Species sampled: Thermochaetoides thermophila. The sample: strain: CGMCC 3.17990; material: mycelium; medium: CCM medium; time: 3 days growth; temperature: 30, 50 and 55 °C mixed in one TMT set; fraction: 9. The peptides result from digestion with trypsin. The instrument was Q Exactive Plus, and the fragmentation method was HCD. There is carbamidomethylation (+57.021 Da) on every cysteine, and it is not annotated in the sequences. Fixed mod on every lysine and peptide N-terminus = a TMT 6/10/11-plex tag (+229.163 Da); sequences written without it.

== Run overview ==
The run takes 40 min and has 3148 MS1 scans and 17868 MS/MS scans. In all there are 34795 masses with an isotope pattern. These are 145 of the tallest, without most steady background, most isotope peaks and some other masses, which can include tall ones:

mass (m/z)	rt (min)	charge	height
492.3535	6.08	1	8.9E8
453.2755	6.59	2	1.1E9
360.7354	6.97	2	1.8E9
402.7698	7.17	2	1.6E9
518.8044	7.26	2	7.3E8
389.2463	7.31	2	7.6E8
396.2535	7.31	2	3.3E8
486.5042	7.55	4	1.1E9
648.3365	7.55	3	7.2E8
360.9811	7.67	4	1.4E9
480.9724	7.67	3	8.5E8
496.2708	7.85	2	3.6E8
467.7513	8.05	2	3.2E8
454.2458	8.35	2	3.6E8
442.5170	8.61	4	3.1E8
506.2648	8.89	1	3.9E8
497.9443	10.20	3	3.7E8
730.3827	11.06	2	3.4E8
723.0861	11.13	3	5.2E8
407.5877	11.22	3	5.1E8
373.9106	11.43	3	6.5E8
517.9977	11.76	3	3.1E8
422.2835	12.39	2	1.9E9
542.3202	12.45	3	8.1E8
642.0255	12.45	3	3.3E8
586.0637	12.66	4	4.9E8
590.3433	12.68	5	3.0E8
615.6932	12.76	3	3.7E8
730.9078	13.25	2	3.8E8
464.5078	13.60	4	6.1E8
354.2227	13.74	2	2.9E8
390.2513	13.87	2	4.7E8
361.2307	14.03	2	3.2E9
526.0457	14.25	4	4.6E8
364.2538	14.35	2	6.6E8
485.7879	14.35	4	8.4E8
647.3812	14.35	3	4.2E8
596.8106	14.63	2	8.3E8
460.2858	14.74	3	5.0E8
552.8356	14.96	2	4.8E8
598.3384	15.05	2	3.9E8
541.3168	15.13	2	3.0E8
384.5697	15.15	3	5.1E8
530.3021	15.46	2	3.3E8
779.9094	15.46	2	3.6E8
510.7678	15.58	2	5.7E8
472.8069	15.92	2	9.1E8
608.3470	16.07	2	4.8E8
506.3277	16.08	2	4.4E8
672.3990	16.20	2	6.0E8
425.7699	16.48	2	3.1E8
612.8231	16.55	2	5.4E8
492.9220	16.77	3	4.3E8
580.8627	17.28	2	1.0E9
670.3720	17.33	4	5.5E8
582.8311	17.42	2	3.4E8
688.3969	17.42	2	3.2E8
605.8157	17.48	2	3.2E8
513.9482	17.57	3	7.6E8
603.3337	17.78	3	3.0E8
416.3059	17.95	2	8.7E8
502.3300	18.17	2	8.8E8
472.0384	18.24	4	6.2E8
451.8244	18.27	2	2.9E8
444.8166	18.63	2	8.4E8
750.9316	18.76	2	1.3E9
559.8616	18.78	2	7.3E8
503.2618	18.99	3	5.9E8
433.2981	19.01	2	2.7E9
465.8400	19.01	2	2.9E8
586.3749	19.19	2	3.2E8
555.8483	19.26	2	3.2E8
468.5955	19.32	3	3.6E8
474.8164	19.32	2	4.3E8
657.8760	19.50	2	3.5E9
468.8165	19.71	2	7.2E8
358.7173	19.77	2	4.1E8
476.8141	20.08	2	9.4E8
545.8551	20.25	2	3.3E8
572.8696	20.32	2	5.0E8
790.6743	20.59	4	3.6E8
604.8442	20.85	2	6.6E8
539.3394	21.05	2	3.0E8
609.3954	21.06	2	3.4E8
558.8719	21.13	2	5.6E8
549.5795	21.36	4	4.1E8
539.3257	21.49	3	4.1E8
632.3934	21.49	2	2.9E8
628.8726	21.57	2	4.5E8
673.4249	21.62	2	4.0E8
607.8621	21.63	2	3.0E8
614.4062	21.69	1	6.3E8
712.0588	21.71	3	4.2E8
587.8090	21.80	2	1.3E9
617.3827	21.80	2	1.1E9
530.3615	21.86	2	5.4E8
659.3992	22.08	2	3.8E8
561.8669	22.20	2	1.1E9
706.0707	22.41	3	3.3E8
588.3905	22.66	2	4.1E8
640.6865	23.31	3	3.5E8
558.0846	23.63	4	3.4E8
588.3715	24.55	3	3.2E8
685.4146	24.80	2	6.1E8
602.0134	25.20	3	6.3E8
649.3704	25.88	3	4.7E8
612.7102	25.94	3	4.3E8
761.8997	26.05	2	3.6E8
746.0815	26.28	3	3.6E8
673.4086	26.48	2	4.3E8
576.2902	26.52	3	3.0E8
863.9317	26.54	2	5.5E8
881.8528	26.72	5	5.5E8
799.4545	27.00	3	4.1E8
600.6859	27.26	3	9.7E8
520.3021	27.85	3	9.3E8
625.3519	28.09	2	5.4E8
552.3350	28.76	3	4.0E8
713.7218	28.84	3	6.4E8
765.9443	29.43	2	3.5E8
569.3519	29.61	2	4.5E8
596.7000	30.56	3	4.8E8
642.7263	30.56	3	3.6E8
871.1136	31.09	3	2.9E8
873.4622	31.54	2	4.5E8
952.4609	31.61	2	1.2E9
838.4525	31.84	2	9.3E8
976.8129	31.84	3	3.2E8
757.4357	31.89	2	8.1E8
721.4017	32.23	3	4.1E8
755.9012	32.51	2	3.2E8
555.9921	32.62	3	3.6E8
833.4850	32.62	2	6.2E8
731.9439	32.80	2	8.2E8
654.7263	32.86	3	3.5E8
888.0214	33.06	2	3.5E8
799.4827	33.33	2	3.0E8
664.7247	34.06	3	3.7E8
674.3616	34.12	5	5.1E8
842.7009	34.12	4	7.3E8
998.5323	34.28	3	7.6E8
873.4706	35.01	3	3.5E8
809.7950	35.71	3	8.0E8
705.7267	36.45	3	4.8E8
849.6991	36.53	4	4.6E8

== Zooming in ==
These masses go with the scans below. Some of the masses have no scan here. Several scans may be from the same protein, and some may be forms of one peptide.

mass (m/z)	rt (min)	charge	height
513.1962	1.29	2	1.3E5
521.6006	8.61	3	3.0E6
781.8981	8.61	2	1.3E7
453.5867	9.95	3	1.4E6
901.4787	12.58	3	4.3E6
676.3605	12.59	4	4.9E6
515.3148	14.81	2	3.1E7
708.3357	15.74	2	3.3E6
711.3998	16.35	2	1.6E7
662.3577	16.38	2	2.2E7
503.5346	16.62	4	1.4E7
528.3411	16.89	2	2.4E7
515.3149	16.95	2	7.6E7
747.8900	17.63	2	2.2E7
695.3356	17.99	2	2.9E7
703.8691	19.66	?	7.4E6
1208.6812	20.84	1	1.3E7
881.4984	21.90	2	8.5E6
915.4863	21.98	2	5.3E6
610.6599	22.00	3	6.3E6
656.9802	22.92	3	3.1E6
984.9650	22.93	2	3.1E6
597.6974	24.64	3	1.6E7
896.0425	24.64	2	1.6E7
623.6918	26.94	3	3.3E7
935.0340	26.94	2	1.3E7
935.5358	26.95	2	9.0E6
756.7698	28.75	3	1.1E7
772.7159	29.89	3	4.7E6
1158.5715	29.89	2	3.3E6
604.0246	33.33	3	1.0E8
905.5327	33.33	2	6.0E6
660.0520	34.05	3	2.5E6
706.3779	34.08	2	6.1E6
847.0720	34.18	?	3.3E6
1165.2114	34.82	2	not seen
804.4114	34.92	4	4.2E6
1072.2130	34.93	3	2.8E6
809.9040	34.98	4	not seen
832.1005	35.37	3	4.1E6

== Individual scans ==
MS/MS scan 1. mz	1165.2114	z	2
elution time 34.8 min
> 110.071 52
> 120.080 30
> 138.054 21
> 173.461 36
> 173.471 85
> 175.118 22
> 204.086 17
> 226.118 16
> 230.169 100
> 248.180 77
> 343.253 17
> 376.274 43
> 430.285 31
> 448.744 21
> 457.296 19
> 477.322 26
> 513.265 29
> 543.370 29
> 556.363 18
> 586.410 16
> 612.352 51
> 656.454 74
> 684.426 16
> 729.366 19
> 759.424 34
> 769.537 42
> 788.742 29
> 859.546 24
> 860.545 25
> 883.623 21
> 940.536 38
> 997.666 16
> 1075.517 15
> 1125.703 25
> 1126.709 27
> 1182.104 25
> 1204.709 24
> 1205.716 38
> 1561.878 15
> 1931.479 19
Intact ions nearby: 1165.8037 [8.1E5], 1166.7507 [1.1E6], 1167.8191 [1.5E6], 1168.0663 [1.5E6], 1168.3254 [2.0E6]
Peptide call: ISLLIINEPFTPTAITK 99%
Peak annotations: [(120.080, "imm(F)"), (230.169, "cleaved tag"), (343.253, "b1"), (376.274, "y1"), (430.285, "b2"), (477.322, "y2"), (543.370, "b3"), (656.454, "b4"), (769.537, "b5"), (859.546, "y6"), (860.545, "y6 isotope"), (1125.703, "b8"), (1126.709, "b8 isotope"), (1204.709, "y9")]

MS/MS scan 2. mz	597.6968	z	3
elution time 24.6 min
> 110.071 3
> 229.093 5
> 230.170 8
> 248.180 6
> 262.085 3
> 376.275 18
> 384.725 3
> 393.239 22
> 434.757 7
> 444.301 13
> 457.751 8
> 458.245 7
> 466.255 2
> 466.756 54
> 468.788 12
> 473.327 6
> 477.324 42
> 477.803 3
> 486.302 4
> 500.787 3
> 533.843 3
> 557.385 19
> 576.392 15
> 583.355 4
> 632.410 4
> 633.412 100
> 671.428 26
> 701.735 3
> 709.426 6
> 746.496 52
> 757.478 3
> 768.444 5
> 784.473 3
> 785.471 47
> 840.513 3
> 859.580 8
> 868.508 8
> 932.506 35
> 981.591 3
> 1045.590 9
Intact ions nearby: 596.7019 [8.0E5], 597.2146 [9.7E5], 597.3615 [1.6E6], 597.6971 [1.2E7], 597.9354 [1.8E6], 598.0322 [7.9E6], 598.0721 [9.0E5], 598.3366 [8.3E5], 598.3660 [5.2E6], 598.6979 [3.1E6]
Peptide call: TIINNM(+15.99)IIGVTK 99%
Peak annotations: [(229.093, "internal-NN"), (230.170, "cleaved tag"), (262.085, "internal-NM(+15.99)"), (376.275, "y1"), (444.301, "b2"), (477.324, "y2"), (557.385, "b3"), (576.392, "y3"), (633.412, "y4"), (671.428, "b4"), (746.496, "y5"), (757.478, "a5"), (768.444, "b5-NH3"), (785.471, "b5"), (859.580, "y6"), (868.508, "b6-CH4SO"), (932.506, "b6"), (981.591, "b7-CH4SO"), (1045.590, "b7")]

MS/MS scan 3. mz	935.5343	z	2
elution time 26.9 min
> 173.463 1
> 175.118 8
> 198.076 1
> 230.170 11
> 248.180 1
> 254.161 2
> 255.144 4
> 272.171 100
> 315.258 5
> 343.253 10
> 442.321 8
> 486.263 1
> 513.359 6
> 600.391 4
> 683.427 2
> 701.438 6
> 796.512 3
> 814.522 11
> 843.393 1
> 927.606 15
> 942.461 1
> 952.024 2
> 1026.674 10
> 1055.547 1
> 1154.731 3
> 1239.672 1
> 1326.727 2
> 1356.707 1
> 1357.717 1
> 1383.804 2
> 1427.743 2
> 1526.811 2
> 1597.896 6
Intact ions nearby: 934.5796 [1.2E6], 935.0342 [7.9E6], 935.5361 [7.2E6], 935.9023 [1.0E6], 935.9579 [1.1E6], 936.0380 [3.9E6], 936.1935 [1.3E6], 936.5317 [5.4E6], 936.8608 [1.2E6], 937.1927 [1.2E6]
Peptide call: IVASTLLVQGGDVDPR isolated at M+1 99%
Peak annotations: [(175.118, "y1"), (230.170, "cleaved tag"), (254.161, "y2-H2O"), (255.144, "y2-NH3"), (272.171, "y2"), (315.258, "a1"), (343.253, "b1"), (442.321, "b2"), (486.263, "y4"), (513.359, "b3"), (600.391, "b4"), (683.427, "b5-H2O"), (701.438, "b5"), (796.512, "b6-H2O"), (814.522, "b6"), (843.393, "y8"), (927.606, "b7"), (942.461, "y9"), (1026.674, "b8"), (1055.547, "y10"), (1154.731, "b9"), (1356.707, "y13"), (1357.717, "y13 isotope"), (1383.804, "b12"), (1427.743, "y14"), (1526.811, "y15"), (1597.896, "b14")]

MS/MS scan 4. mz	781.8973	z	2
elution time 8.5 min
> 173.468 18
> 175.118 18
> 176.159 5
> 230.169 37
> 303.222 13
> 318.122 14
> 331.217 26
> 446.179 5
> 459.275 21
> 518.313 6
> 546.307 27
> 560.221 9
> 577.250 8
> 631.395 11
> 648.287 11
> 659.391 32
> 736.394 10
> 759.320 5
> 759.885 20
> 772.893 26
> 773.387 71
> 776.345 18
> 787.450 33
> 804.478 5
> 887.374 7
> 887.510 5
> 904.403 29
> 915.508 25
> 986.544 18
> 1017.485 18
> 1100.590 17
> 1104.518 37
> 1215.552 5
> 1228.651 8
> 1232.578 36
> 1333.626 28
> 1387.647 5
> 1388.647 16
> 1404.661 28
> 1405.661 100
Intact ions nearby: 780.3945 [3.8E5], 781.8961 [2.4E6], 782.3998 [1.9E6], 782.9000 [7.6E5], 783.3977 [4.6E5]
Peptide call: TQSIQQANQCR 99%
Peak annotations: [(175.118, "y1"), (230.169, "cleaved tag"), (303.222, "a1"), (318.122, "y2-NH3"), (331.217, "b1"), (446.179, "y3-NH3"), (459.275, "b2"), (518.313, "a3"), (546.307, "b3"), (560.221, "y4-NH3"), (577.250, "y4"), (631.395, "a4"), (648.287, "y5"), (659.391, "b4"), (759.320, "y6-NH3"), (772.893, "p-H2O++"), (773.387, "p-NH3++"), (776.345, "y6"), (787.450, "b5"), (887.374, "y7-NH3"), (887.510, "a6"), (904.403, "y7"), (915.508, "b6"), (986.544, "b7"), (1017.485, "y8"), (1100.590, "b8"), (1104.518, "y9"), (1215.552, "y10-NH3"), (1228.651, "b9"), (1232.578, "y10")]

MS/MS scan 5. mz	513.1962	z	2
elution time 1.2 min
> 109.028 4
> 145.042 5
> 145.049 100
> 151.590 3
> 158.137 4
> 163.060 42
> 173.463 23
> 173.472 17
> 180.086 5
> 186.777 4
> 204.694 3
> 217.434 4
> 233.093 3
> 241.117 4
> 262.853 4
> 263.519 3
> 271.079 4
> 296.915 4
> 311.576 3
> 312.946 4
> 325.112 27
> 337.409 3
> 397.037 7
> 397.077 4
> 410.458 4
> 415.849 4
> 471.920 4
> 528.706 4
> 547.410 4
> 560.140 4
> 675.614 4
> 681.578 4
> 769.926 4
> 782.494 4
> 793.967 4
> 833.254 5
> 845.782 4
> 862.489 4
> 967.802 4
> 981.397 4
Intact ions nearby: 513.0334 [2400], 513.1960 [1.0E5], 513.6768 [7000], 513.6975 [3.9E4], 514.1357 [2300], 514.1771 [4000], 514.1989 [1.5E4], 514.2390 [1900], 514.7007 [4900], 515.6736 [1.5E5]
Peptide call: unassigned

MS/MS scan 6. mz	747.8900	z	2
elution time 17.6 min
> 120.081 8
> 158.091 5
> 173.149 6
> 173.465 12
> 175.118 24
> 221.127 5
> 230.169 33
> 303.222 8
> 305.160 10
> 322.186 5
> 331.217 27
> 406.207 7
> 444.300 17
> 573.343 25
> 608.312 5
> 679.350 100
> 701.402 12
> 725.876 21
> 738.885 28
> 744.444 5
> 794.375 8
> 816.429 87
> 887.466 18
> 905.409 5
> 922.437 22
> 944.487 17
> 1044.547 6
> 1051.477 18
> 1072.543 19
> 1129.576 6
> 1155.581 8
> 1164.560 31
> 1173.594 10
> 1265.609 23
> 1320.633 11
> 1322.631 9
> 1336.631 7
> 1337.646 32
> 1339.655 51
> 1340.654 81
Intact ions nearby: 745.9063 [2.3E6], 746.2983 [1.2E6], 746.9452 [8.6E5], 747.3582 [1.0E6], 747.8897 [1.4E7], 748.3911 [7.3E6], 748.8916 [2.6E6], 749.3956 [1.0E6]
Peptide call: TLEQDAGQTFR 99%
Peak annotations: [(120.081, "imm(F)"), (158.091, "y1-NH3"), (175.118, "y1"), (230.169, "cleaved tag"), (303.222, "a1"), (305.160, "y2-NH3"), (322.186, "y2"), (331.217, "b1"), (406.207, "y3-NH3"), (444.300, "b2"), (573.343, "b3"), (608.312, "y5"), (679.350, "y6"), (701.402, "b4"), (738.885, "p-H2O++"), (794.375, "y7"), (816.429, "b5"), (887.466, "b6"), (905.409, "y8-NH3"), (922.437, "y8"), (944.487, "b7"), (1044.547, "a8"), (1051.477, "y9"), (1072.543, "b8"), (1155.581, "b9-H2O"), (1164.560, "y10"), (1173.594, "b9")]

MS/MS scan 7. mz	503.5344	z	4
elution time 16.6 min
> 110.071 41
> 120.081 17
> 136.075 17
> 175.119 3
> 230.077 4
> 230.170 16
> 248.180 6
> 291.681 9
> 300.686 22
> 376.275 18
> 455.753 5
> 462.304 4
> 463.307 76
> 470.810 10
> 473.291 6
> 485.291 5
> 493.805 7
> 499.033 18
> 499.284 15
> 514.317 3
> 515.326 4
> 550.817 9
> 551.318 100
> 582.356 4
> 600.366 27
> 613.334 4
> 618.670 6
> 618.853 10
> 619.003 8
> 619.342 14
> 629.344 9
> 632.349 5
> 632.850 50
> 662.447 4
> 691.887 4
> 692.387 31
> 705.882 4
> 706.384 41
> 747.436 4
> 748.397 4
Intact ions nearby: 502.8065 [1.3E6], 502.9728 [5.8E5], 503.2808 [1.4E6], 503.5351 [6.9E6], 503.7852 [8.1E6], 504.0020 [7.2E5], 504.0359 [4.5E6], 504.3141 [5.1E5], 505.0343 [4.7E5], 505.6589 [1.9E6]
Peptide call: LGNDKDYFHSK 99%
Peak annotations: [(110.071, "imm(H)"), (120.081, "imm(F)"), (136.075, "imm(Y)"), (230.077, "internal-ND"), (230.170, "cleaved tag"), (291.681, "y3-H2O++"), (300.686, "y3++"), (376.275, "y1"), (455.753, "y5++"), (463.307, "y2"), (473.291, "internal-DK"), (485.291, "b5-NH3++"), (493.805, "b5++"), (499.033, "p-H2O++++"), (499.284, "p-NH3++++"), (514.317, "b3"), (551.318, "b6++"), (582.356, "y3-H2O"), (600.366, "y3"), (629.344, "b4"), (632.850, "b7++"), (706.384, "b8++"), (747.436, "y4")]

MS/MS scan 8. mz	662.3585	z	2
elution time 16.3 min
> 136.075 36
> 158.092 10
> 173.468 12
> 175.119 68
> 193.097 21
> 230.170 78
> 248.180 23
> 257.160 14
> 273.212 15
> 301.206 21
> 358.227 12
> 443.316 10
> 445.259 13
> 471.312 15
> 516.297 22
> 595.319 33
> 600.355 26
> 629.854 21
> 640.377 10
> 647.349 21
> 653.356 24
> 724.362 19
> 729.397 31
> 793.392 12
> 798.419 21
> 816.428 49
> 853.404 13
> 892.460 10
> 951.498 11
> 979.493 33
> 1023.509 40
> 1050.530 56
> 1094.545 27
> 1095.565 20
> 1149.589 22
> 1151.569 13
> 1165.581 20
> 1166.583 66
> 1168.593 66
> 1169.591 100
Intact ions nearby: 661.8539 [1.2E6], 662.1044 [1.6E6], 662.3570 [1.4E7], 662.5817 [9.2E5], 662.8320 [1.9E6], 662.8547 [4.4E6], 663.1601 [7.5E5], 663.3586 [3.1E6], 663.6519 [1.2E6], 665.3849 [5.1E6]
Peptide call: AGLEESYAVR 99%
Peak annotations: [(136.075, "imm(Y)"), (158.092, "y1-NH3"), (175.119, "y1"), (230.170, "cleaved tag"), (257.160, "y2-NH3"), (273.212, "a1"), (301.206, "b1"), (358.227, "b2"), (443.316, "a3"), (471.312, "b3"), (595.319, "y5"), (600.355, "b4"), (653.356, "p-H2O++"), (724.362, "y6"), (729.397, "b5"), (798.419, "b6-H2O"), (816.428, "b6"), (853.404, "y7"), (951.498, "a7"), (979.493, "b7"), (1023.509, "y9"), (1050.530, "b8"), (1149.589, "b9")]

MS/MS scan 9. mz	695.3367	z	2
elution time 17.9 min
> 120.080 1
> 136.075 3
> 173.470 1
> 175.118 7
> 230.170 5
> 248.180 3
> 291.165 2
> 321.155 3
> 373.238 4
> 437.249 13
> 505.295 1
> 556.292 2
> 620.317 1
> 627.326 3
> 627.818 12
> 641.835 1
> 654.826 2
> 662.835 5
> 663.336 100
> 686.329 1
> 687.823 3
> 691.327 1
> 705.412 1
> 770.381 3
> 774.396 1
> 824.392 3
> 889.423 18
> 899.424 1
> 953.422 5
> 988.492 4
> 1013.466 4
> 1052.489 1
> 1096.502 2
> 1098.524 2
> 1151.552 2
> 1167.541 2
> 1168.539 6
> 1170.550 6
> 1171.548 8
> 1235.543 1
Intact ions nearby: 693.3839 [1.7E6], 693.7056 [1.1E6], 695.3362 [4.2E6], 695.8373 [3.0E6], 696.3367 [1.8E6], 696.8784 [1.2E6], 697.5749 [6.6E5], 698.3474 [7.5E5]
Peptide call: M(+15.99)NEAFDVYR 99%
Peak annotations: [(120.080, "imm(F)"), (136.075, "imm(Y)"), (175.118, "y1"), (230.170, "cleaved tag"), (321.155, "y2-NH3"), (437.249, "y3"), (556.292, "b3-CH4SO"), (627.326, "b4-CH4SO"), (663.336, "a4"), (686.329, "p-H2O++"), (691.327, "b4"), (770.381, "y6"), (774.396, "b5-CH4SO"), (889.423, "b6-CH4SO"), (899.424, "y7"), (953.422, "b6"), (988.492, "b7-CH4SO"), (1013.466, "y8"), (1052.489, "b7"), (1151.552, "b8-CH4SO")]

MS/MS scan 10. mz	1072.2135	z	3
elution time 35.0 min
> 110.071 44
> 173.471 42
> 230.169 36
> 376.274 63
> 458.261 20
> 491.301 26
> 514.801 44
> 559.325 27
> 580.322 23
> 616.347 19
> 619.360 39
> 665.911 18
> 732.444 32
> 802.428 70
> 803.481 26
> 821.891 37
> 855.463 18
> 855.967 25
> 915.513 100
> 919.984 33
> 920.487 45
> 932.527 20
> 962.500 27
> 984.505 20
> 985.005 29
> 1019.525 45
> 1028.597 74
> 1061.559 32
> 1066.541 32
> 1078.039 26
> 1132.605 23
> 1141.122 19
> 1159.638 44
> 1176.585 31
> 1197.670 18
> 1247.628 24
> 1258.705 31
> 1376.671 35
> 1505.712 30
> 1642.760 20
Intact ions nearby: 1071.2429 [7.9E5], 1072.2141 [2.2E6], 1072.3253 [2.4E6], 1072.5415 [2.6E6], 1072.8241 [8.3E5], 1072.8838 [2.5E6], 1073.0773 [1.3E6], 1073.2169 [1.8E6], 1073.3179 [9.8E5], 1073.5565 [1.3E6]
Peptide call: SIEGWIIMVTNVHEEADEEAIQDK 99%
Peak annotations: [(110.071, "imm(H)"), (230.169, "cleaved tag"), (376.274, "y1"), (491.301, "y2"), (559.325, "b3"), (616.347, "b4"), (619.360, "y3"), (732.444, "y4"), (802.428, "b5"), (803.481, "y5"), (821.891, "y12++"), (855.463, "b13++"), (855.967, "b13++ isotope"), (915.513, "b6"), (919.984, "b14++"), (920.487, "b14++ isotope"), (932.527, "y6"), (984.505, "b15++"), (985.005, "b15++ isotope"), (1028.597, "b7"), (1061.559, "y7"), (1066.541, "p-NH3+++"), (1159.638, "b8"), (1176.585, "y8"), (1247.628, "y9"), (1258.705, "b9"), (1376.671, "y10"), (1505.712, "y11"), (1642.760, "y12")]

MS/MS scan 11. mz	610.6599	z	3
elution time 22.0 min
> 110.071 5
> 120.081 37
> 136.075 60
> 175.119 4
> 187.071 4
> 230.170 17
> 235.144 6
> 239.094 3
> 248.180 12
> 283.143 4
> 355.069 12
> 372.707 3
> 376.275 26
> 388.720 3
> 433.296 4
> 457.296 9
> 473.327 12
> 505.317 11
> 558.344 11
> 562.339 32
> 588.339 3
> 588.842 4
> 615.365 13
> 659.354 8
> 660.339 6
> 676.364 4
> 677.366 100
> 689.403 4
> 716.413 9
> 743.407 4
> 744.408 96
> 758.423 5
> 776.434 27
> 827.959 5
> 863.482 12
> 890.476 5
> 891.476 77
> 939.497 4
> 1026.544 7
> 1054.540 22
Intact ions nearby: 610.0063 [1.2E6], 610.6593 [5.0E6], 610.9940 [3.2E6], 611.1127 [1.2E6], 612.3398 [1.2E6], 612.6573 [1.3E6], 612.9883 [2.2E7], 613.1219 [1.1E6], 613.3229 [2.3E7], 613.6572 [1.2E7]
Peptide call: GAVTGEFYVN(+0.98)GEK 99%
Peak annotations: [(120.081, "imm(F)"), (136.075, "imm(Y)"), (187.071, "internal-GE"), (230.170, "cleaved tag"), (376.275, "y1"), (388.720, "y5++"), (457.296, "b3"), (505.317, "y2"), (558.344, "b4"), (562.339, "y3"), (615.365, "b5"), (659.354, "y4-H2O"), (660.339, "y4-NH3"), (677.366, "y4"), (716.413, "a6"), (744.408, "b6"), (758.423, "y5-H2O"), (776.434, "y5"), (863.482, "a7"), (891.476, "b7"), (939.497, "y6"), (1026.544, "a8"), (1054.540, "b8")]

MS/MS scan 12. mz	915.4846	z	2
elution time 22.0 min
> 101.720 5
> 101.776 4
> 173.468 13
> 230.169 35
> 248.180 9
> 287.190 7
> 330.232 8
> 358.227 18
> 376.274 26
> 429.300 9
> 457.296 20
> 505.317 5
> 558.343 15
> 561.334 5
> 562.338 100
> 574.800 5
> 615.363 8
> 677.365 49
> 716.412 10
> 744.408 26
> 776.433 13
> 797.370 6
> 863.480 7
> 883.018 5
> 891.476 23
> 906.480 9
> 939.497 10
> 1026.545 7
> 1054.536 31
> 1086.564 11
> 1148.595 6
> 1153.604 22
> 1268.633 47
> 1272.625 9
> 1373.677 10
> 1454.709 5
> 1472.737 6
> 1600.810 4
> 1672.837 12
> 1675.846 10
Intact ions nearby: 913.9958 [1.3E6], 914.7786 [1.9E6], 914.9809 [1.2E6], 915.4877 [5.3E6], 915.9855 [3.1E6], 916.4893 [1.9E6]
Same neutral mass as scan 11, in a different charge state and at about the same time. Shared peaks include scan 11's b7, b8, y1, y2, y3, y4, y5 and y6.
Peptide call: GAVTGEFYVN(+0.98)GEK 99%
Peak annotations: [(230.169, "cleaved tag"), (287.190, "b1"), (330.232, "a2"), (358.227, "b2"), (376.274, "y1"), (429.300, "a3"), (457.296, "b3"), (505.317, "y2"), (558.343, "b4"), (562.338, "y3"), (615.363, "b5"), (677.365, "y4"), (716.412, "a6"), (744.408, "b6"), (776.433, "y5"), (863.480, "a7"), (891.476, "b7"), (906.480, "p-H2O++"), (939.497, "y6"), (1026.545, "a8"), (1054.536, "b8"), (1086.564, "y7"), (1153.604, "b9"), (1268.633, "b10"), (1272.625, "y9"), (1373.677, "y10"), (1472.737, "y11")]

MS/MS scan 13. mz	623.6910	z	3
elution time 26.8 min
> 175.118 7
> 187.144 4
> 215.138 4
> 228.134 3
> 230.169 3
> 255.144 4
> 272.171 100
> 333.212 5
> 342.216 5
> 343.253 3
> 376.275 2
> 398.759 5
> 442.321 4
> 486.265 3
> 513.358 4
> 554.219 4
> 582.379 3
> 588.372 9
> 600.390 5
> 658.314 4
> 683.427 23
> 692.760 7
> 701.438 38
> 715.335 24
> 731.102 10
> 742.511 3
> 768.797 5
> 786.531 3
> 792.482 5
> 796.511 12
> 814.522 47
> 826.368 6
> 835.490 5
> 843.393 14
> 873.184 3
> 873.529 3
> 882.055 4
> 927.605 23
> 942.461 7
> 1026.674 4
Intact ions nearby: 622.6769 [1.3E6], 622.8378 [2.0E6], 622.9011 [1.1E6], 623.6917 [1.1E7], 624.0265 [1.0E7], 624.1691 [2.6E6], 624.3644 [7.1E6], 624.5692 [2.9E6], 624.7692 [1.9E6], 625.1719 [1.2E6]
Peptide call: IVASTLLVQGGDVDPR 99%
Peak annotations: [(175.118, "y1"), (187.144, "internal-TL-CO"), (215.138, "internal-TL"), (228.134, "internal-VQ"), (230.169, "cleaved tag"), (255.144, "y2-NH3"), (272.171, "y2"), (343.253, "b1"), (442.321, "b2"), (486.265, "y4"), (513.358, "b3"), (582.379, "b4-H2O"), (600.390, "b4"), (658.314, "y6"), (683.427, "b5-H2O"), (701.438, "b5"), (715.335, "y7"), (786.531, "a6"), (796.511, "b6-H2O"), (814.522, "b6"), (826.368, "y8-NH3"), (843.393, "y8"), (927.605, "b7"), (942.461, "y9"), (1026.674, "b8")]

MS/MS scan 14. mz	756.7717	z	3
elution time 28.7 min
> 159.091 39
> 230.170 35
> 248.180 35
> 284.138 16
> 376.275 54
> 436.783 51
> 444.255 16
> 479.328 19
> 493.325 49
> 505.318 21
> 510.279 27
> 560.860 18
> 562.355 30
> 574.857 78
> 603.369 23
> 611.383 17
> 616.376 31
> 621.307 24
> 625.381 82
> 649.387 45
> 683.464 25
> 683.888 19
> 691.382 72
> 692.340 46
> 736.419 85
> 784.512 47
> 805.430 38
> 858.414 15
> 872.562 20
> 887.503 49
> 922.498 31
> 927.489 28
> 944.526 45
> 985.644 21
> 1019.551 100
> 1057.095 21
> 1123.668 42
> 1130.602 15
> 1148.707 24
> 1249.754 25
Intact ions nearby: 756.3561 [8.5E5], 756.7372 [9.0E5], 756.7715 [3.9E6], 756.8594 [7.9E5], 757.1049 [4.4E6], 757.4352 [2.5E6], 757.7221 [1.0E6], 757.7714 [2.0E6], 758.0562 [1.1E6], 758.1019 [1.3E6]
Peptide call: KVGEIYTPWSSWK 99%
Peak annotations: [(159.091, "imm(W)"), (230.170, "cleaved tag"), (284.138, "internal-PW"), (376.275, "y1"), (436.783, "b4++"), (493.325, "b5++"), (510.279, "y6++"), (562.355, "y2"), (574.857, "b6++"), (616.376, "b7-H2O++"), (625.381, "b7++"), (649.387, "y3"), (736.419, "y4"), (872.562, "b4"), (922.498, "y5"), (985.644, "b5"), (1019.551, "y6"), (1148.707, "b6"), (1249.754, "b7")]

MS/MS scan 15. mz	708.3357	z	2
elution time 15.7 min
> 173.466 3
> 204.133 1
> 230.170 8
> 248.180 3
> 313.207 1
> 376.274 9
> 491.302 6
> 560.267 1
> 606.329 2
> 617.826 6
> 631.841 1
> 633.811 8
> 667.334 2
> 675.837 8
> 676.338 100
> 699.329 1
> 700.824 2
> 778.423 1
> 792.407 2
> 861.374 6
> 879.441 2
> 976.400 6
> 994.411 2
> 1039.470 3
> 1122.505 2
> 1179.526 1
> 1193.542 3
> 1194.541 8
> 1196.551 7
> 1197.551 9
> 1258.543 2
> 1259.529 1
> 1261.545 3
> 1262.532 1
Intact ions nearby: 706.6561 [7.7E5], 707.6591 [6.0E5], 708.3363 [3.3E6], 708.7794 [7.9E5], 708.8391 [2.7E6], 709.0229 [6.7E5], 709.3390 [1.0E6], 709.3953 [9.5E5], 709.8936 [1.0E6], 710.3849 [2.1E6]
Peptide call: M(+15.99)CSWDDK 90%
Peak annotations: [(230.170, "cleaved tag"), (376.274, "y1"), (491.302, "y2"), (560.267, "b3-CH4SO"), (606.329, "y3"), (676.338, "p-CH4SO++"), (699.329, "p-H2O++"), (792.407, "y4"), (861.374, "b5-CH4SO"), (879.441, "y5"), (976.400, "b6-CH4SO"), (1039.470, "y6")]

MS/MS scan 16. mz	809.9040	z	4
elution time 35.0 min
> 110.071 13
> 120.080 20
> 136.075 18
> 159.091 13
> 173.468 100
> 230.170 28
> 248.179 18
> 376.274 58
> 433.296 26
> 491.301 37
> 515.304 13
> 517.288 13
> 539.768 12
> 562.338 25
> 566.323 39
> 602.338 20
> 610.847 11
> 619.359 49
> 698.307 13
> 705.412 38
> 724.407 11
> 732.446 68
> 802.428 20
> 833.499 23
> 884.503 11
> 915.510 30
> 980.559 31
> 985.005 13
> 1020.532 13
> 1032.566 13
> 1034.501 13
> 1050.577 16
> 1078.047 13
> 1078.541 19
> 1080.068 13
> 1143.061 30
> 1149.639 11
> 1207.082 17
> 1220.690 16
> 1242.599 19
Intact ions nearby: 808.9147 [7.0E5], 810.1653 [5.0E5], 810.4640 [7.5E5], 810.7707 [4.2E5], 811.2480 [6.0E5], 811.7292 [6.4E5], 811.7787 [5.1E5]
Peptide call: SIEGWIIMVTNVHEEADEEAIQDK + a sodium ion in place of a proton (+21.982 Da) (site open) 40%
Peak annotations: [(110.071, "imm(H)"), (159.091, "imm(W)"), (230.170, "cleaved tag"), (376.274, "y1"), (491.301, "y2"), (602.338, "y3-NH3"), (619.359, "y3"), (732.446, "y4"), (802.428, "b5"), (915.510, "b6")]

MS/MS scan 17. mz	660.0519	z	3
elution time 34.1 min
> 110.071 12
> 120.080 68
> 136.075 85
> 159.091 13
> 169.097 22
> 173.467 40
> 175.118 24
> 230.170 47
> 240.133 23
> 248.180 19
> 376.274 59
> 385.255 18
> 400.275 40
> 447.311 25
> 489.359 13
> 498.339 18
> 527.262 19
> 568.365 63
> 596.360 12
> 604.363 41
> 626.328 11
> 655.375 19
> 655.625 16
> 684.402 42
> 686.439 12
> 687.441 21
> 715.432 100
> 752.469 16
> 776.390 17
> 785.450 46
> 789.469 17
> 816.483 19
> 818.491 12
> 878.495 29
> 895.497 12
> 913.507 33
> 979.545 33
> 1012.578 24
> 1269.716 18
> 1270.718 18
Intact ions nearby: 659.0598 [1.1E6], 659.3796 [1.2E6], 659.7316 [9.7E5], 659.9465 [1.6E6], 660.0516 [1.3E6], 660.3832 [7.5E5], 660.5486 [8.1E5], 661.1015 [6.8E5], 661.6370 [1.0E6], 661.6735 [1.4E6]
Peptide call: no peptide assigned

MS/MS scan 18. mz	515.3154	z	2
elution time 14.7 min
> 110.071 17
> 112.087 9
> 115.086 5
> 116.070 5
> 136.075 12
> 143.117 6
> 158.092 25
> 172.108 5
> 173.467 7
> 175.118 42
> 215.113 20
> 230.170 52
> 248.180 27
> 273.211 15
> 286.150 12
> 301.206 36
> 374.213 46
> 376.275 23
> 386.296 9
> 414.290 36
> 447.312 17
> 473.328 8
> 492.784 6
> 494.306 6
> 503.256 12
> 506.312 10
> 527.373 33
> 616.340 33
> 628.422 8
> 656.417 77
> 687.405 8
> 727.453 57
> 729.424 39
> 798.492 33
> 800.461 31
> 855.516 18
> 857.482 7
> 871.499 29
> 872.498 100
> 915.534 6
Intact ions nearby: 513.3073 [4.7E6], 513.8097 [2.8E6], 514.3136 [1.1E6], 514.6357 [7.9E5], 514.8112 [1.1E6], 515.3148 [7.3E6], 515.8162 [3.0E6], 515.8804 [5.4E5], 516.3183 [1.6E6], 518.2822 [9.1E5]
Peptide call: AIIEAAGR 99%
Peak annotations: [(112.087, "imm(R-NH3)"), (158.092, "y1-NH3"), (175.118, "y1"), (215.113, "y2-NH3"), (230.170, "cleaved tag"), (273.211, "a1"), (286.150, "y3-NH3"), (301.206, "b1"), (374.213, "y4"), (386.296, "a2"), (414.290, "b2"), (503.256, "y5"), (506.312, "p-H2O++"), (527.373, "b3"), (616.340, "y6"), (628.422, "a4"), (656.417, "b4"), (727.453, "b5"), (729.424, "y7"), (798.492, "b6"), (855.516, "b7")]

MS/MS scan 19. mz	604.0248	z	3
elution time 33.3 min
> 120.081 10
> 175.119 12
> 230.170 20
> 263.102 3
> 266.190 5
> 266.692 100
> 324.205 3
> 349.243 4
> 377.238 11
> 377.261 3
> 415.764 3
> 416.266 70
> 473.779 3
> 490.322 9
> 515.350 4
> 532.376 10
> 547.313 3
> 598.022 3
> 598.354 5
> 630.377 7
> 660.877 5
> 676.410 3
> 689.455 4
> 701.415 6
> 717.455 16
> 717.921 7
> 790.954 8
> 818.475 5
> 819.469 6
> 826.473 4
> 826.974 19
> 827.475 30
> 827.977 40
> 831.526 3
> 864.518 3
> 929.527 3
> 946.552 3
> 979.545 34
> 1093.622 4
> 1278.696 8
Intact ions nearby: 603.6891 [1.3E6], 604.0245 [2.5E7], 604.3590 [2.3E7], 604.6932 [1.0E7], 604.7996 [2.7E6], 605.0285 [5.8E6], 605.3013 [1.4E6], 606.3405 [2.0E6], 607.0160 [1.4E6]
Peptide call: FLNIFDLADKR 99%
Peak annotations: [(120.081, "imm(F)"), (175.119, "y1"), (230.170, "cleaved tag"), (263.102, "internal-FD"), (266.692, "y2++"), (324.205, "y3++"), (349.243, "a1"), (377.238, "b1"), (416.266, "y5++"), (473.779, "y6++"), (490.322, "b2"), (515.350, "y2-NH3"), (532.376, "y2"), (547.313, "y7++"), (598.022, "p-H2O+++"), (598.354, "p-NH3+++"), (630.377, "y3-NH3"), (660.877, "y9++"), (689.455, "a4"), (701.415, "y4-NH3"), (717.455, "b4"), (818.475, "b10++"), (831.526, "y5"), (864.518, "b5"), (929.527, "y6-NH3"), (946.552, "y6"), (979.545, "b6"), (1093.622, "y7"), (1278.696, "b9")]

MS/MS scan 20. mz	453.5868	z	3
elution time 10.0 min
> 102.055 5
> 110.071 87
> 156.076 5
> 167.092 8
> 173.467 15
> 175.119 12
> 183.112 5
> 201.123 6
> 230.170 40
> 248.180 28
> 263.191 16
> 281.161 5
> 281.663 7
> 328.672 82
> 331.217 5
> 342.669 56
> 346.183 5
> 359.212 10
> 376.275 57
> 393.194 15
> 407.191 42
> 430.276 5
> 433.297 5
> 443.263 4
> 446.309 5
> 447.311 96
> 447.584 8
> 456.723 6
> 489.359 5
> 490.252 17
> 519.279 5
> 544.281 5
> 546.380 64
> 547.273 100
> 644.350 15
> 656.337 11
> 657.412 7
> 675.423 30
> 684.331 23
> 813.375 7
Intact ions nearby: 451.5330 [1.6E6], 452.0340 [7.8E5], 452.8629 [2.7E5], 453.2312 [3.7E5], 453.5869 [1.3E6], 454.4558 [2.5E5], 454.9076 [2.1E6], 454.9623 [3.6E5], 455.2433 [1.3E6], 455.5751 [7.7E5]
Peptide call: EMGHEVAK 99%
Peak annotations: [(102.055, "imm(E)"), (110.071, "imm(H)"), (230.170, "cleaved tag"), (331.217, "a1"), (342.669, "b4++"), (359.212, "b1"), (376.275, "y1"), (407.191, "b5++"), (447.311, "y2"), (447.584, "p-H2O+++"), (456.723, "b6++"), (490.252, "b2"), (519.279, "a3"), (546.380, "y3"), (547.273, "b3"), (656.337, "a4"), (657.412, "y4-H2O"), (675.423, "y4"), (684.331, "b4"), (813.375, "b5")]

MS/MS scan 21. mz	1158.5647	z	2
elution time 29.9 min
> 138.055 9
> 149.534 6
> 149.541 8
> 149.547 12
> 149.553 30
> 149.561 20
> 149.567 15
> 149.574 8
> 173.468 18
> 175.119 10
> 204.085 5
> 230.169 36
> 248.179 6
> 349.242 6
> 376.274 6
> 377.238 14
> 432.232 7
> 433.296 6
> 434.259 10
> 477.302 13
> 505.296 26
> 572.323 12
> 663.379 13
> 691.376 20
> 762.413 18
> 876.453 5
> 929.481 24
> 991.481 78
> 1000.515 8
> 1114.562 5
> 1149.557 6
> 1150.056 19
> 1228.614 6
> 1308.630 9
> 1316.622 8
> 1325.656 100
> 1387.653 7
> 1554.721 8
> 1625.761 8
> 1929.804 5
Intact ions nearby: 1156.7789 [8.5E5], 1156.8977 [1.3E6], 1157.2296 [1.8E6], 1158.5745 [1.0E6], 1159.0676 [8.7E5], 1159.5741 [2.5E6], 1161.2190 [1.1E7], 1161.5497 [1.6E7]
Peptide call: FGAWAGGDPNNAPGTIEWAR 99%
Peak annotations: [(175.119, "y1"), (230.169, "cleaved tag"), (349.242, "a1"), (377.238, "b1"), (432.232, "y3"), (434.259, "b2"), (477.302, "a3"), (505.296, "b3"), (663.379, "a4"), (691.376, "b4"), (762.413, "b5"), (876.453, "b7"), (929.481, "y8"), (991.481, "b8"), (1000.515, "y9"), (1114.562, "y10"), (1149.557, "p-H2O++"), (1150.056, "p-NH3++"), (1228.614, "y11"), (1308.630, "y12-NH3"), (1316.622, "b11"), (1325.656, "y12"), (1387.653, "b12"), (1554.721, "y15"), (1625.761, "y16")]

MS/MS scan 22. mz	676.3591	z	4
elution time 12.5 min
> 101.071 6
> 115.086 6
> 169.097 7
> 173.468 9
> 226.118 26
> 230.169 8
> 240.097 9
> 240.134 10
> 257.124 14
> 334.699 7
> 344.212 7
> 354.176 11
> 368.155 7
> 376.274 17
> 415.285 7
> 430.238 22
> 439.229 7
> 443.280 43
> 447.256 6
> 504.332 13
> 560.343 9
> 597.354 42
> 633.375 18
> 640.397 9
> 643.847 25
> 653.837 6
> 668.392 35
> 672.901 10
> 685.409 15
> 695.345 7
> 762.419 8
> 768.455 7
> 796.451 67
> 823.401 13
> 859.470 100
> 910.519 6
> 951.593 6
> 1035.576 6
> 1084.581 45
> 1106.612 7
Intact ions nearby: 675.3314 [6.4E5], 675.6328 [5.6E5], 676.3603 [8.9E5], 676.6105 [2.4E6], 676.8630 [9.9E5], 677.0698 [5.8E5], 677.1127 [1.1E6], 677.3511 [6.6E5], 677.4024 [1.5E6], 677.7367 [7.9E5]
Peptide call: NVPGAQPAAAQQQQPQPEEQK 99%
Peak annotations: [(101.071, "imm(Q)"), (169.097, "internal-PA"), (226.118, "internal-QP"), (230.169, "cleaved tag"), (240.134, "internal-PAA"), (257.124, "internal-QQ"), (344.212, "b1"), (354.176, "internal-QQP"), (376.274, "y1"), (415.285, "a2"), (430.238, "y5++"), (439.229, "internal-PAAAQ"), (443.280, "b2"), (504.332, "y2"), (597.354, "b4"), (633.375, "y3"), (640.397, "a5"), (668.392, "b5"), (762.419, "y4"), (768.455, "a6"), (796.451, "b6"), (859.470, "y5"), (1035.576, "b9"), (1084.581, "y7"), (1106.612, "b10")]

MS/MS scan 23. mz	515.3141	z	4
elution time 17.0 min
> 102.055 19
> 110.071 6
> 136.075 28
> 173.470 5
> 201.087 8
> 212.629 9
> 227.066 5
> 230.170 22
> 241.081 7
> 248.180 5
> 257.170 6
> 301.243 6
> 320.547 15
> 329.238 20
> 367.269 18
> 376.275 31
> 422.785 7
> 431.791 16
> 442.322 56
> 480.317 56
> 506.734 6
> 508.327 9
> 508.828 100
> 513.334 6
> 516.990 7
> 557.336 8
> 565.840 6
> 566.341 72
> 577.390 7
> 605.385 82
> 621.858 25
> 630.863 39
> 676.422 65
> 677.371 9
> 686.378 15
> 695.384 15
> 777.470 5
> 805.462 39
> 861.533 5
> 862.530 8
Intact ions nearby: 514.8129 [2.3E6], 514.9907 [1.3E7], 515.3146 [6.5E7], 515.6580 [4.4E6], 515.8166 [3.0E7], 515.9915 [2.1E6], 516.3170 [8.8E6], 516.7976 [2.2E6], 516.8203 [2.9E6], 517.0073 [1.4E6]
Peptide call: no reliable match

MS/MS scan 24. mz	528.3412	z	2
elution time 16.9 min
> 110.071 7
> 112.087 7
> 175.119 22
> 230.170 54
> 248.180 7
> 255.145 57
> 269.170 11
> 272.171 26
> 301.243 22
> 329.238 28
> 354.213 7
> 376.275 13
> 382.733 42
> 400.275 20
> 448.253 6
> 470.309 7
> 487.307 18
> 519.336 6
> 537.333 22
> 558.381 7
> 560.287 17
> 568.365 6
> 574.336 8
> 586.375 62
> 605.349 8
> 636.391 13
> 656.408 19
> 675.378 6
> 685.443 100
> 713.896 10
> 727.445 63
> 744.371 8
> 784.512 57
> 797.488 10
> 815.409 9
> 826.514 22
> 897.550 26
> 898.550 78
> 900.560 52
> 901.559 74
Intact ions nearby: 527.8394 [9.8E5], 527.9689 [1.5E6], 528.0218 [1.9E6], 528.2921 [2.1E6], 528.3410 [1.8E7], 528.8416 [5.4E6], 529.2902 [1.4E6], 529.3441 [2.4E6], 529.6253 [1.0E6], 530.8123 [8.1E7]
Peptide call: VASVVVPR 99%
Peak annotations: [(112.087, "imm(R-NH3)"), (175.119, "y1"), (230.170, "cleaved tag"), (255.145, "y2-NH3"), (272.171, "y2"), (301.243, "a1"), (329.238, "b1"), (354.213, "y3-NH3"), (400.275, "b2"), (470.309, "y4"), (487.307, "b3"), (519.336, "p-H2O++"), (558.381, "a4"), (568.365, "b4-H2O"), (586.375, "b4"), (656.408, "y6"), (685.443, "b5"), (727.445, "y7"), (784.512, "b6")]

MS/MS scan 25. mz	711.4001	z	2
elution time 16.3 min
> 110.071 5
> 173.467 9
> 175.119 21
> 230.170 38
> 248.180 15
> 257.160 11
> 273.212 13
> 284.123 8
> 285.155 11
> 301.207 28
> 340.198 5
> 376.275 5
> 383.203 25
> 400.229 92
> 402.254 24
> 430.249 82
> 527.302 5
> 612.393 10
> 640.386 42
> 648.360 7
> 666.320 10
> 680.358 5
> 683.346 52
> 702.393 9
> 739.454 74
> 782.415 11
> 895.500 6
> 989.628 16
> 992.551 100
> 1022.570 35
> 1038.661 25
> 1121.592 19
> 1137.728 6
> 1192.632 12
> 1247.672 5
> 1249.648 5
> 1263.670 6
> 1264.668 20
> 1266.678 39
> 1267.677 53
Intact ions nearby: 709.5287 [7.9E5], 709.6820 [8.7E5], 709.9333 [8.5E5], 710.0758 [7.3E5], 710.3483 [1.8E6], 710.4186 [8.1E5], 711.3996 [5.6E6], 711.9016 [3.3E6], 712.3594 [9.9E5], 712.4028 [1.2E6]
Peptide call: AEPLVPGEPGAR 99%
Peak annotations: [(175.119, "y1"), (230.170, "cleaved tag"), (273.212, "a1"), (284.123, "internal-PGE"), (301.207, "b1"), (383.203, "y4-NH3"), (400.229, "y4"), (402.254, "a2"), (430.249, "b2"), (527.302, "b3"), (612.393, "a4"), (640.386, "b4"), (666.320, "y7-NH3"), (683.346, "y7"), (702.393, "p-H2O++"), (739.454, "b5"), (782.415, "y8"), (895.500, "y9"), (992.551, "y10"), (1022.570, "b8"), (1121.592, "y11"), (1247.672, "b11")]

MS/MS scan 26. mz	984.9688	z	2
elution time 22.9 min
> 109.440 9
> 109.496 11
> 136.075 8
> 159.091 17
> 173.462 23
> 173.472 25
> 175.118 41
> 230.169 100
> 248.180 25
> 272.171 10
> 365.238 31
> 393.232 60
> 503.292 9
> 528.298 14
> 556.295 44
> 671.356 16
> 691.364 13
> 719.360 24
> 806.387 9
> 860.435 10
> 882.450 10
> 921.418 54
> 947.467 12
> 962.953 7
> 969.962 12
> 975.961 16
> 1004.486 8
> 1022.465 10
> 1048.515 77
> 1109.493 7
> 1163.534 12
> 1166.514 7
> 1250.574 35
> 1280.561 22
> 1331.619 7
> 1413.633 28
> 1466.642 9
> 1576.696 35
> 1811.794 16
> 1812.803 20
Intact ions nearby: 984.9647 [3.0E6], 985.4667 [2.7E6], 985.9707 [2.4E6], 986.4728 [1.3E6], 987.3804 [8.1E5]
Peptide call: YYYSDTSGNWQSIR 99%
Peak annotations: [(136.075, "imm(Y)"), (159.091, "imm(W)"), (175.118, "y1"), (230.169, "cleaved tag"), (365.238, "a1"), (393.232, "b1"), (503.292, "y4"), (528.298, "a2"), (556.295, "b2"), (671.356, "y5-H2O"), (691.364, "a3"), (719.360, "b3"), (806.387, "b4"), (860.435, "y7"), (921.418, "b5"), (947.467, "y8"), (975.961, "p-H2O++"), (1022.465, "b6"), (1048.515, "y9"), (1109.493, "b7"), (1163.534, "y10"), (1166.514, "b8"), (1250.574, "y11"), (1280.561, "b9"), (1413.633, "y12"), (1466.642, "b10"), (1576.696, "y13")]

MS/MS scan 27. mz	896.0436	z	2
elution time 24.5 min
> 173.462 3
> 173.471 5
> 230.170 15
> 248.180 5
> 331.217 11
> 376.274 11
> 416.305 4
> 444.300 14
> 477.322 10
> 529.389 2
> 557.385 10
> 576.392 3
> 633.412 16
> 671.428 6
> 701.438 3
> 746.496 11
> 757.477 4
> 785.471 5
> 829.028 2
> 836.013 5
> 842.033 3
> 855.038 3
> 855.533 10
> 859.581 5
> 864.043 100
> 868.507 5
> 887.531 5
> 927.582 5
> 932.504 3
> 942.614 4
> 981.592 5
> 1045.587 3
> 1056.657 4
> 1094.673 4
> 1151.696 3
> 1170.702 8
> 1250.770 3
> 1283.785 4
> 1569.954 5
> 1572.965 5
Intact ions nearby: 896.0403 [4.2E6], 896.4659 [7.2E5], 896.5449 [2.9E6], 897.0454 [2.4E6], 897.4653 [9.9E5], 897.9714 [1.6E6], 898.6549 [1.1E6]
The same neutral mass as scan 2, at another charge and at about the same time. Recurring here: that scan's b6, b7, y1, y2, y3, y4, y5 and y6.
Peptide call: TIINNM(+15.99)IIGVTK 99%
Peak annotations: [(230.170, "cleaved tag"), (331.217, "b1"), (376.274, "y1"), (416.305, "a2"), (444.300, "b2"), (477.322, "y2"), (529.389, "a3"), (557.385, "b3"), (576.392, "y3"), (633.412, "y4"), (671.428, "b4"), (746.496, "y5"), (757.477, "a5"), (785.471, "b5"), (859.581, "y6"), (864.043, "p-CH4SO++"), (868.507, "b6-CH4SO"), (887.531, "p-NH3++"), (932.504, "b6"), (942.614, "y7-CH4SO"), (981.592, "b7-CH4SO"), (1045.587, "b7"), (1056.657, "y8-CH4SO"), (1094.673, "b8-CH4SO"), (1151.696, "b9-CH4SO"), (1170.702, "y9-CH4SO"), (1250.770, "b10-CH4SO"), (1283.785, "y10-CH4SO")]

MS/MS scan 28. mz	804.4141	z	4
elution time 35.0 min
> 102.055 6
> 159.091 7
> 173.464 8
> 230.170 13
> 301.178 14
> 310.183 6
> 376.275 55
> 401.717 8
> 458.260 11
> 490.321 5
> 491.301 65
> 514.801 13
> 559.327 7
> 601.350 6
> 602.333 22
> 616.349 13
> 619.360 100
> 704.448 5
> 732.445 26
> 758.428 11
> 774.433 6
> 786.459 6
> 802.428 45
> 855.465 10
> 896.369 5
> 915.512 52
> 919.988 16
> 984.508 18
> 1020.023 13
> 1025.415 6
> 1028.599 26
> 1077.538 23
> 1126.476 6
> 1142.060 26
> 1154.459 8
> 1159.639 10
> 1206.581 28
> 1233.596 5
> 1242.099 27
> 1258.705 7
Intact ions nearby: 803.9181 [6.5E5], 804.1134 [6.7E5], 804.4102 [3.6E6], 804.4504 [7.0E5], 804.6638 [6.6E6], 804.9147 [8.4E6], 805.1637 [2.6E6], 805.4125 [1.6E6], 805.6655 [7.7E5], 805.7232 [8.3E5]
The same neutral mass as scan 10, in a different charge state and at about the same time. Shared peaks include that scan's b9, b13++, b14++, b15++, y1, y2, y3 and y4.
Peptide call: SIEGWIIMVTNVHEEADEEAIQDK 99%
Peak annotations: [(102.055, "imm(E)"), (159.091, "imm(W)"), (230.170, "cleaved tag"), (301.178, "y3-H2O++"), (310.183, "y3++"), (376.275, "y1"), (491.301, "y2"), (559.327, "b3"), (601.350, "y3-H2O"), (602.333, "y3-NH3"), (616.349, "b4"), (619.360, "y3"), (732.445, "y4"), (774.433, "a5"), (786.459, "y5-NH3"), (802.428, "b5"), (855.465, "b13++"), (915.512, "b6"), (919.988, "b14++"), (984.508, "b15++"), (1020.023, "b16++"), (1028.599, "b7"), (1077.538, "b17++"), (1142.060, "b18++"), (1159.639, "b8"), (1206.581, "b19++"), (1233.596, "b20-NH3++"), (1242.099, "b20++"), (1258.705, "b9")]

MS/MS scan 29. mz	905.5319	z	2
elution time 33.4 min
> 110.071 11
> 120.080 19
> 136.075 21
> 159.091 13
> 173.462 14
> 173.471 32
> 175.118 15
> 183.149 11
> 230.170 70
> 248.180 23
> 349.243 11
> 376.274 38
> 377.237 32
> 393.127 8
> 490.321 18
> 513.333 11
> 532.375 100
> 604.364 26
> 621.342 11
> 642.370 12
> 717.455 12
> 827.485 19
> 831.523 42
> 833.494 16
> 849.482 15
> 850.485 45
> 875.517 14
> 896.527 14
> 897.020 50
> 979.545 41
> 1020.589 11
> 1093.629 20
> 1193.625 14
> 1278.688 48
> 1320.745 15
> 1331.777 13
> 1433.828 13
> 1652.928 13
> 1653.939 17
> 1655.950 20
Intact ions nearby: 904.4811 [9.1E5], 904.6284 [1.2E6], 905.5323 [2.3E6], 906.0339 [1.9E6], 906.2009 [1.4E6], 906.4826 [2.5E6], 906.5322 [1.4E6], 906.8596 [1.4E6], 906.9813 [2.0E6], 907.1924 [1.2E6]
The same neutral mass as scan 19, at another charge and at about the same time. Shared peaks include scan 19's b1, b2, b6, b9, y1, y2 and y5.
Peptide call: FLNIFDLADKR 99%
Peak annotations: [(120.080, "imm(F)"), (175.118, "y1"), (230.170, "cleaved tag"), (349.243, "a1"), (377.237, "b1"), (490.321, "b2"), (532.375, "y2"), (604.364, "b3"), (831.523, "y5"), (896.527, "p-H2O++"), (897.020, "p-NH3++"), (979.545, "b6"), (1278.688, "b9"), (1320.745, "y9"), (1433.828, "y10")]

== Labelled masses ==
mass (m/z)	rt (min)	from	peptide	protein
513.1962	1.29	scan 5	unknown	-
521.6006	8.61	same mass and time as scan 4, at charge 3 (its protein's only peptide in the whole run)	TQSIQQANQCR	CBM1 domain-containing protein (G0S3N4) (rests on one peptide)
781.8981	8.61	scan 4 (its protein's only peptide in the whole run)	TQSIQQANQCR	CBM1 domain-containing protein (G0S3N4) (rests on one peptide)
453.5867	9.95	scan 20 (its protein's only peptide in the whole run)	EMGHEVAK	GTP binding protein (G0RZ62) (rests on one peptide)
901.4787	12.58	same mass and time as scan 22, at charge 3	NVPGAQPAAAQQQQPQPEEQK	Dolichyl-phosphate-mannose--protein mannosyltransferase (G0S039)
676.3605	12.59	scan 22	NVPGAQPAAAQQQQPQPEEQK	Dolichyl-phosphate-mannose--protein mannosyltransferase (G0S039)
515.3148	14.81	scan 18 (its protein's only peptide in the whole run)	AIIEAAGR	Endoplasmic oxidoreductin-1 (G0SCV7) (rests on one peptide)
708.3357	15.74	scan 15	M(+15.99)CSWDDK	Dolichyl-phosphate-mannose--protein mannosyltransferase (G0S039)
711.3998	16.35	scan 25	AEPLVPGEPGAR	Probable dipeptidyl-aminopeptidase B (G0SHR4)
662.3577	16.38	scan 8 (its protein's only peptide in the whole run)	AGLEESYAVR	ER membrane protein complex subunit 1 (G0S1S9) (rests on one peptide)
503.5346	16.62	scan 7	LGNDKDYFHSK	cprA
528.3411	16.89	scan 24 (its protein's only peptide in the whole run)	VASVVVPR	protein-ribulosamine 3-kinase (G0RYQ2) (rests on one peptide)
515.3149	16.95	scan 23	unknown	-
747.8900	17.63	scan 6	TLEQDAGQTFR	Probable dipeptidyl-aminopeptidase B (G0SHR4)
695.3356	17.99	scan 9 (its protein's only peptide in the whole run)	M(+15.99)NEAFDVYR	F-actin-capping protein subunit beta (G0SDY5) (rests on one peptide)
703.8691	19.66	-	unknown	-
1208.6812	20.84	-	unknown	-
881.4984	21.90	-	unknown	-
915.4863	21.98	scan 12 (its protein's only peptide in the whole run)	GAVTGEFYVN(+0.98)GEK	Uncharacterized protein (G0SBX3) (rests on one peptide)
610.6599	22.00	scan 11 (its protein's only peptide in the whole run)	GAVTGEFYVN(+0.98)GEK	Uncharacterized protein (G0SBX3) (rests on one peptide)
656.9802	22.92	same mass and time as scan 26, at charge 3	YYYSDTSGNWQSIR	Crh-like protein (G0SCM1)
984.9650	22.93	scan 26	YYYSDTSGNWQSIR	Crh-like protein (G0SCM1)
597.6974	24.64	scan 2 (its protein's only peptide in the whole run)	TIINNM(+15.99)IIGVTK	60S ribosomal protein l9-like protein (G0S0E5) (rests on one peptide)
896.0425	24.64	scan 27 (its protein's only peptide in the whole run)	TIINNM(+15.99)IIGVTK	60S ribosomal protein l9-like protein (G0S0E5) (rests on one peptide)
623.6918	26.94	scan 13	IVASTLLVQGGDVDPR	Ca3427-like PBP 2 domain-containing protein (G0SD13)
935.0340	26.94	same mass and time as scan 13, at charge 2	IVASTLLVQGGDVDPR	Ca3427-like PBP 2 domain-containing protein (G0SD13)
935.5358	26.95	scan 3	IVASTLLVQGGDVDPR isolated at M+1	Ca3427-like PBP 2 domain-containing protein (G0SD13)
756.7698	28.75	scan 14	KVGEIYTPWSSWK	Ca3427-like PBP 2 domain-containing protein (G0SD13)
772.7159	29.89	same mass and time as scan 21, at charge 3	FGAWAGGDPNNAPGTIEWAR	Crh-like protein (G0SCM1)
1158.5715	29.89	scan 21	FGAWAGGDPNNAPGTIEWAR	Crh-like protein (G0SCM1)
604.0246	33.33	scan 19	FLNIFDLADKR	cprA
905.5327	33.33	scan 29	FLNIFDLADKR	cprA
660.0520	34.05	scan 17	unknown	-
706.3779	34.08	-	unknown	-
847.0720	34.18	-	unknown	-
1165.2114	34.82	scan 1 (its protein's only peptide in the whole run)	ISLLIINEPFTPTAITK	Cyclin-D1-binding protein 1-like N-terminal domain-containing protein (G0S9M3) (rests on one peptide)
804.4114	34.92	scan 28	SIEGWIIMVTNVHEEADEEAIQDK	Putative RNA binding protein (G0SHT8)
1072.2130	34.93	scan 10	SIEGWIIMVTNVHEEADEEAIQDK	Putative RNA binding protein (G0SHT8)
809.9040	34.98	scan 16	SIEGWIIMVTNVHEEADEEAIQDK plus a sodium ion in place of a proton (+21.982 Da), site not determined (only a guess)	Putative RNA binding protein (G0SHT8), if the peptide is right
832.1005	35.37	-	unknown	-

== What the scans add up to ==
- Scans 3, 13 and 14: 2 peptides of Ca3427-like PBP 2 domain-containing protein (CTHT_0050400, G0SD13, Chaetomium thermophilum). These scans cover residues 187-215 of its 302 residues.
- Scans 6 and 25: 2 peptides of Probable dipeptidyl-aminopeptidase B (CTHT_0073090, G0SHR4, Chaetomium thermophilum). These scans cover residues 275-286 and 776-786 of its 923 residues.
- Scans 7, 19 and 29: 2 peptides of NADPH--cytochrome P450 reductase (cprA, G0S5R5, Chaetomium thermophilum). These scans cover residues 443-453 and 514-524 of its 806 residues.
- Scans 15 and 22: 2 peptides of Dolichyl-phosphate-mannose--protein mannosyltransferase (CTHT_0008630, G0S039, Chaetomium thermophilum). These scans cover residues 23-43 and 583-589 of its 740 residues.
- Scans 21 and 26: 2 peptides of Crh-like protein (CTHT_0057720, G0SCM1, Chaetomium thermophilum). These scans cover residues 205-224 and 252-265 of its 423 residues.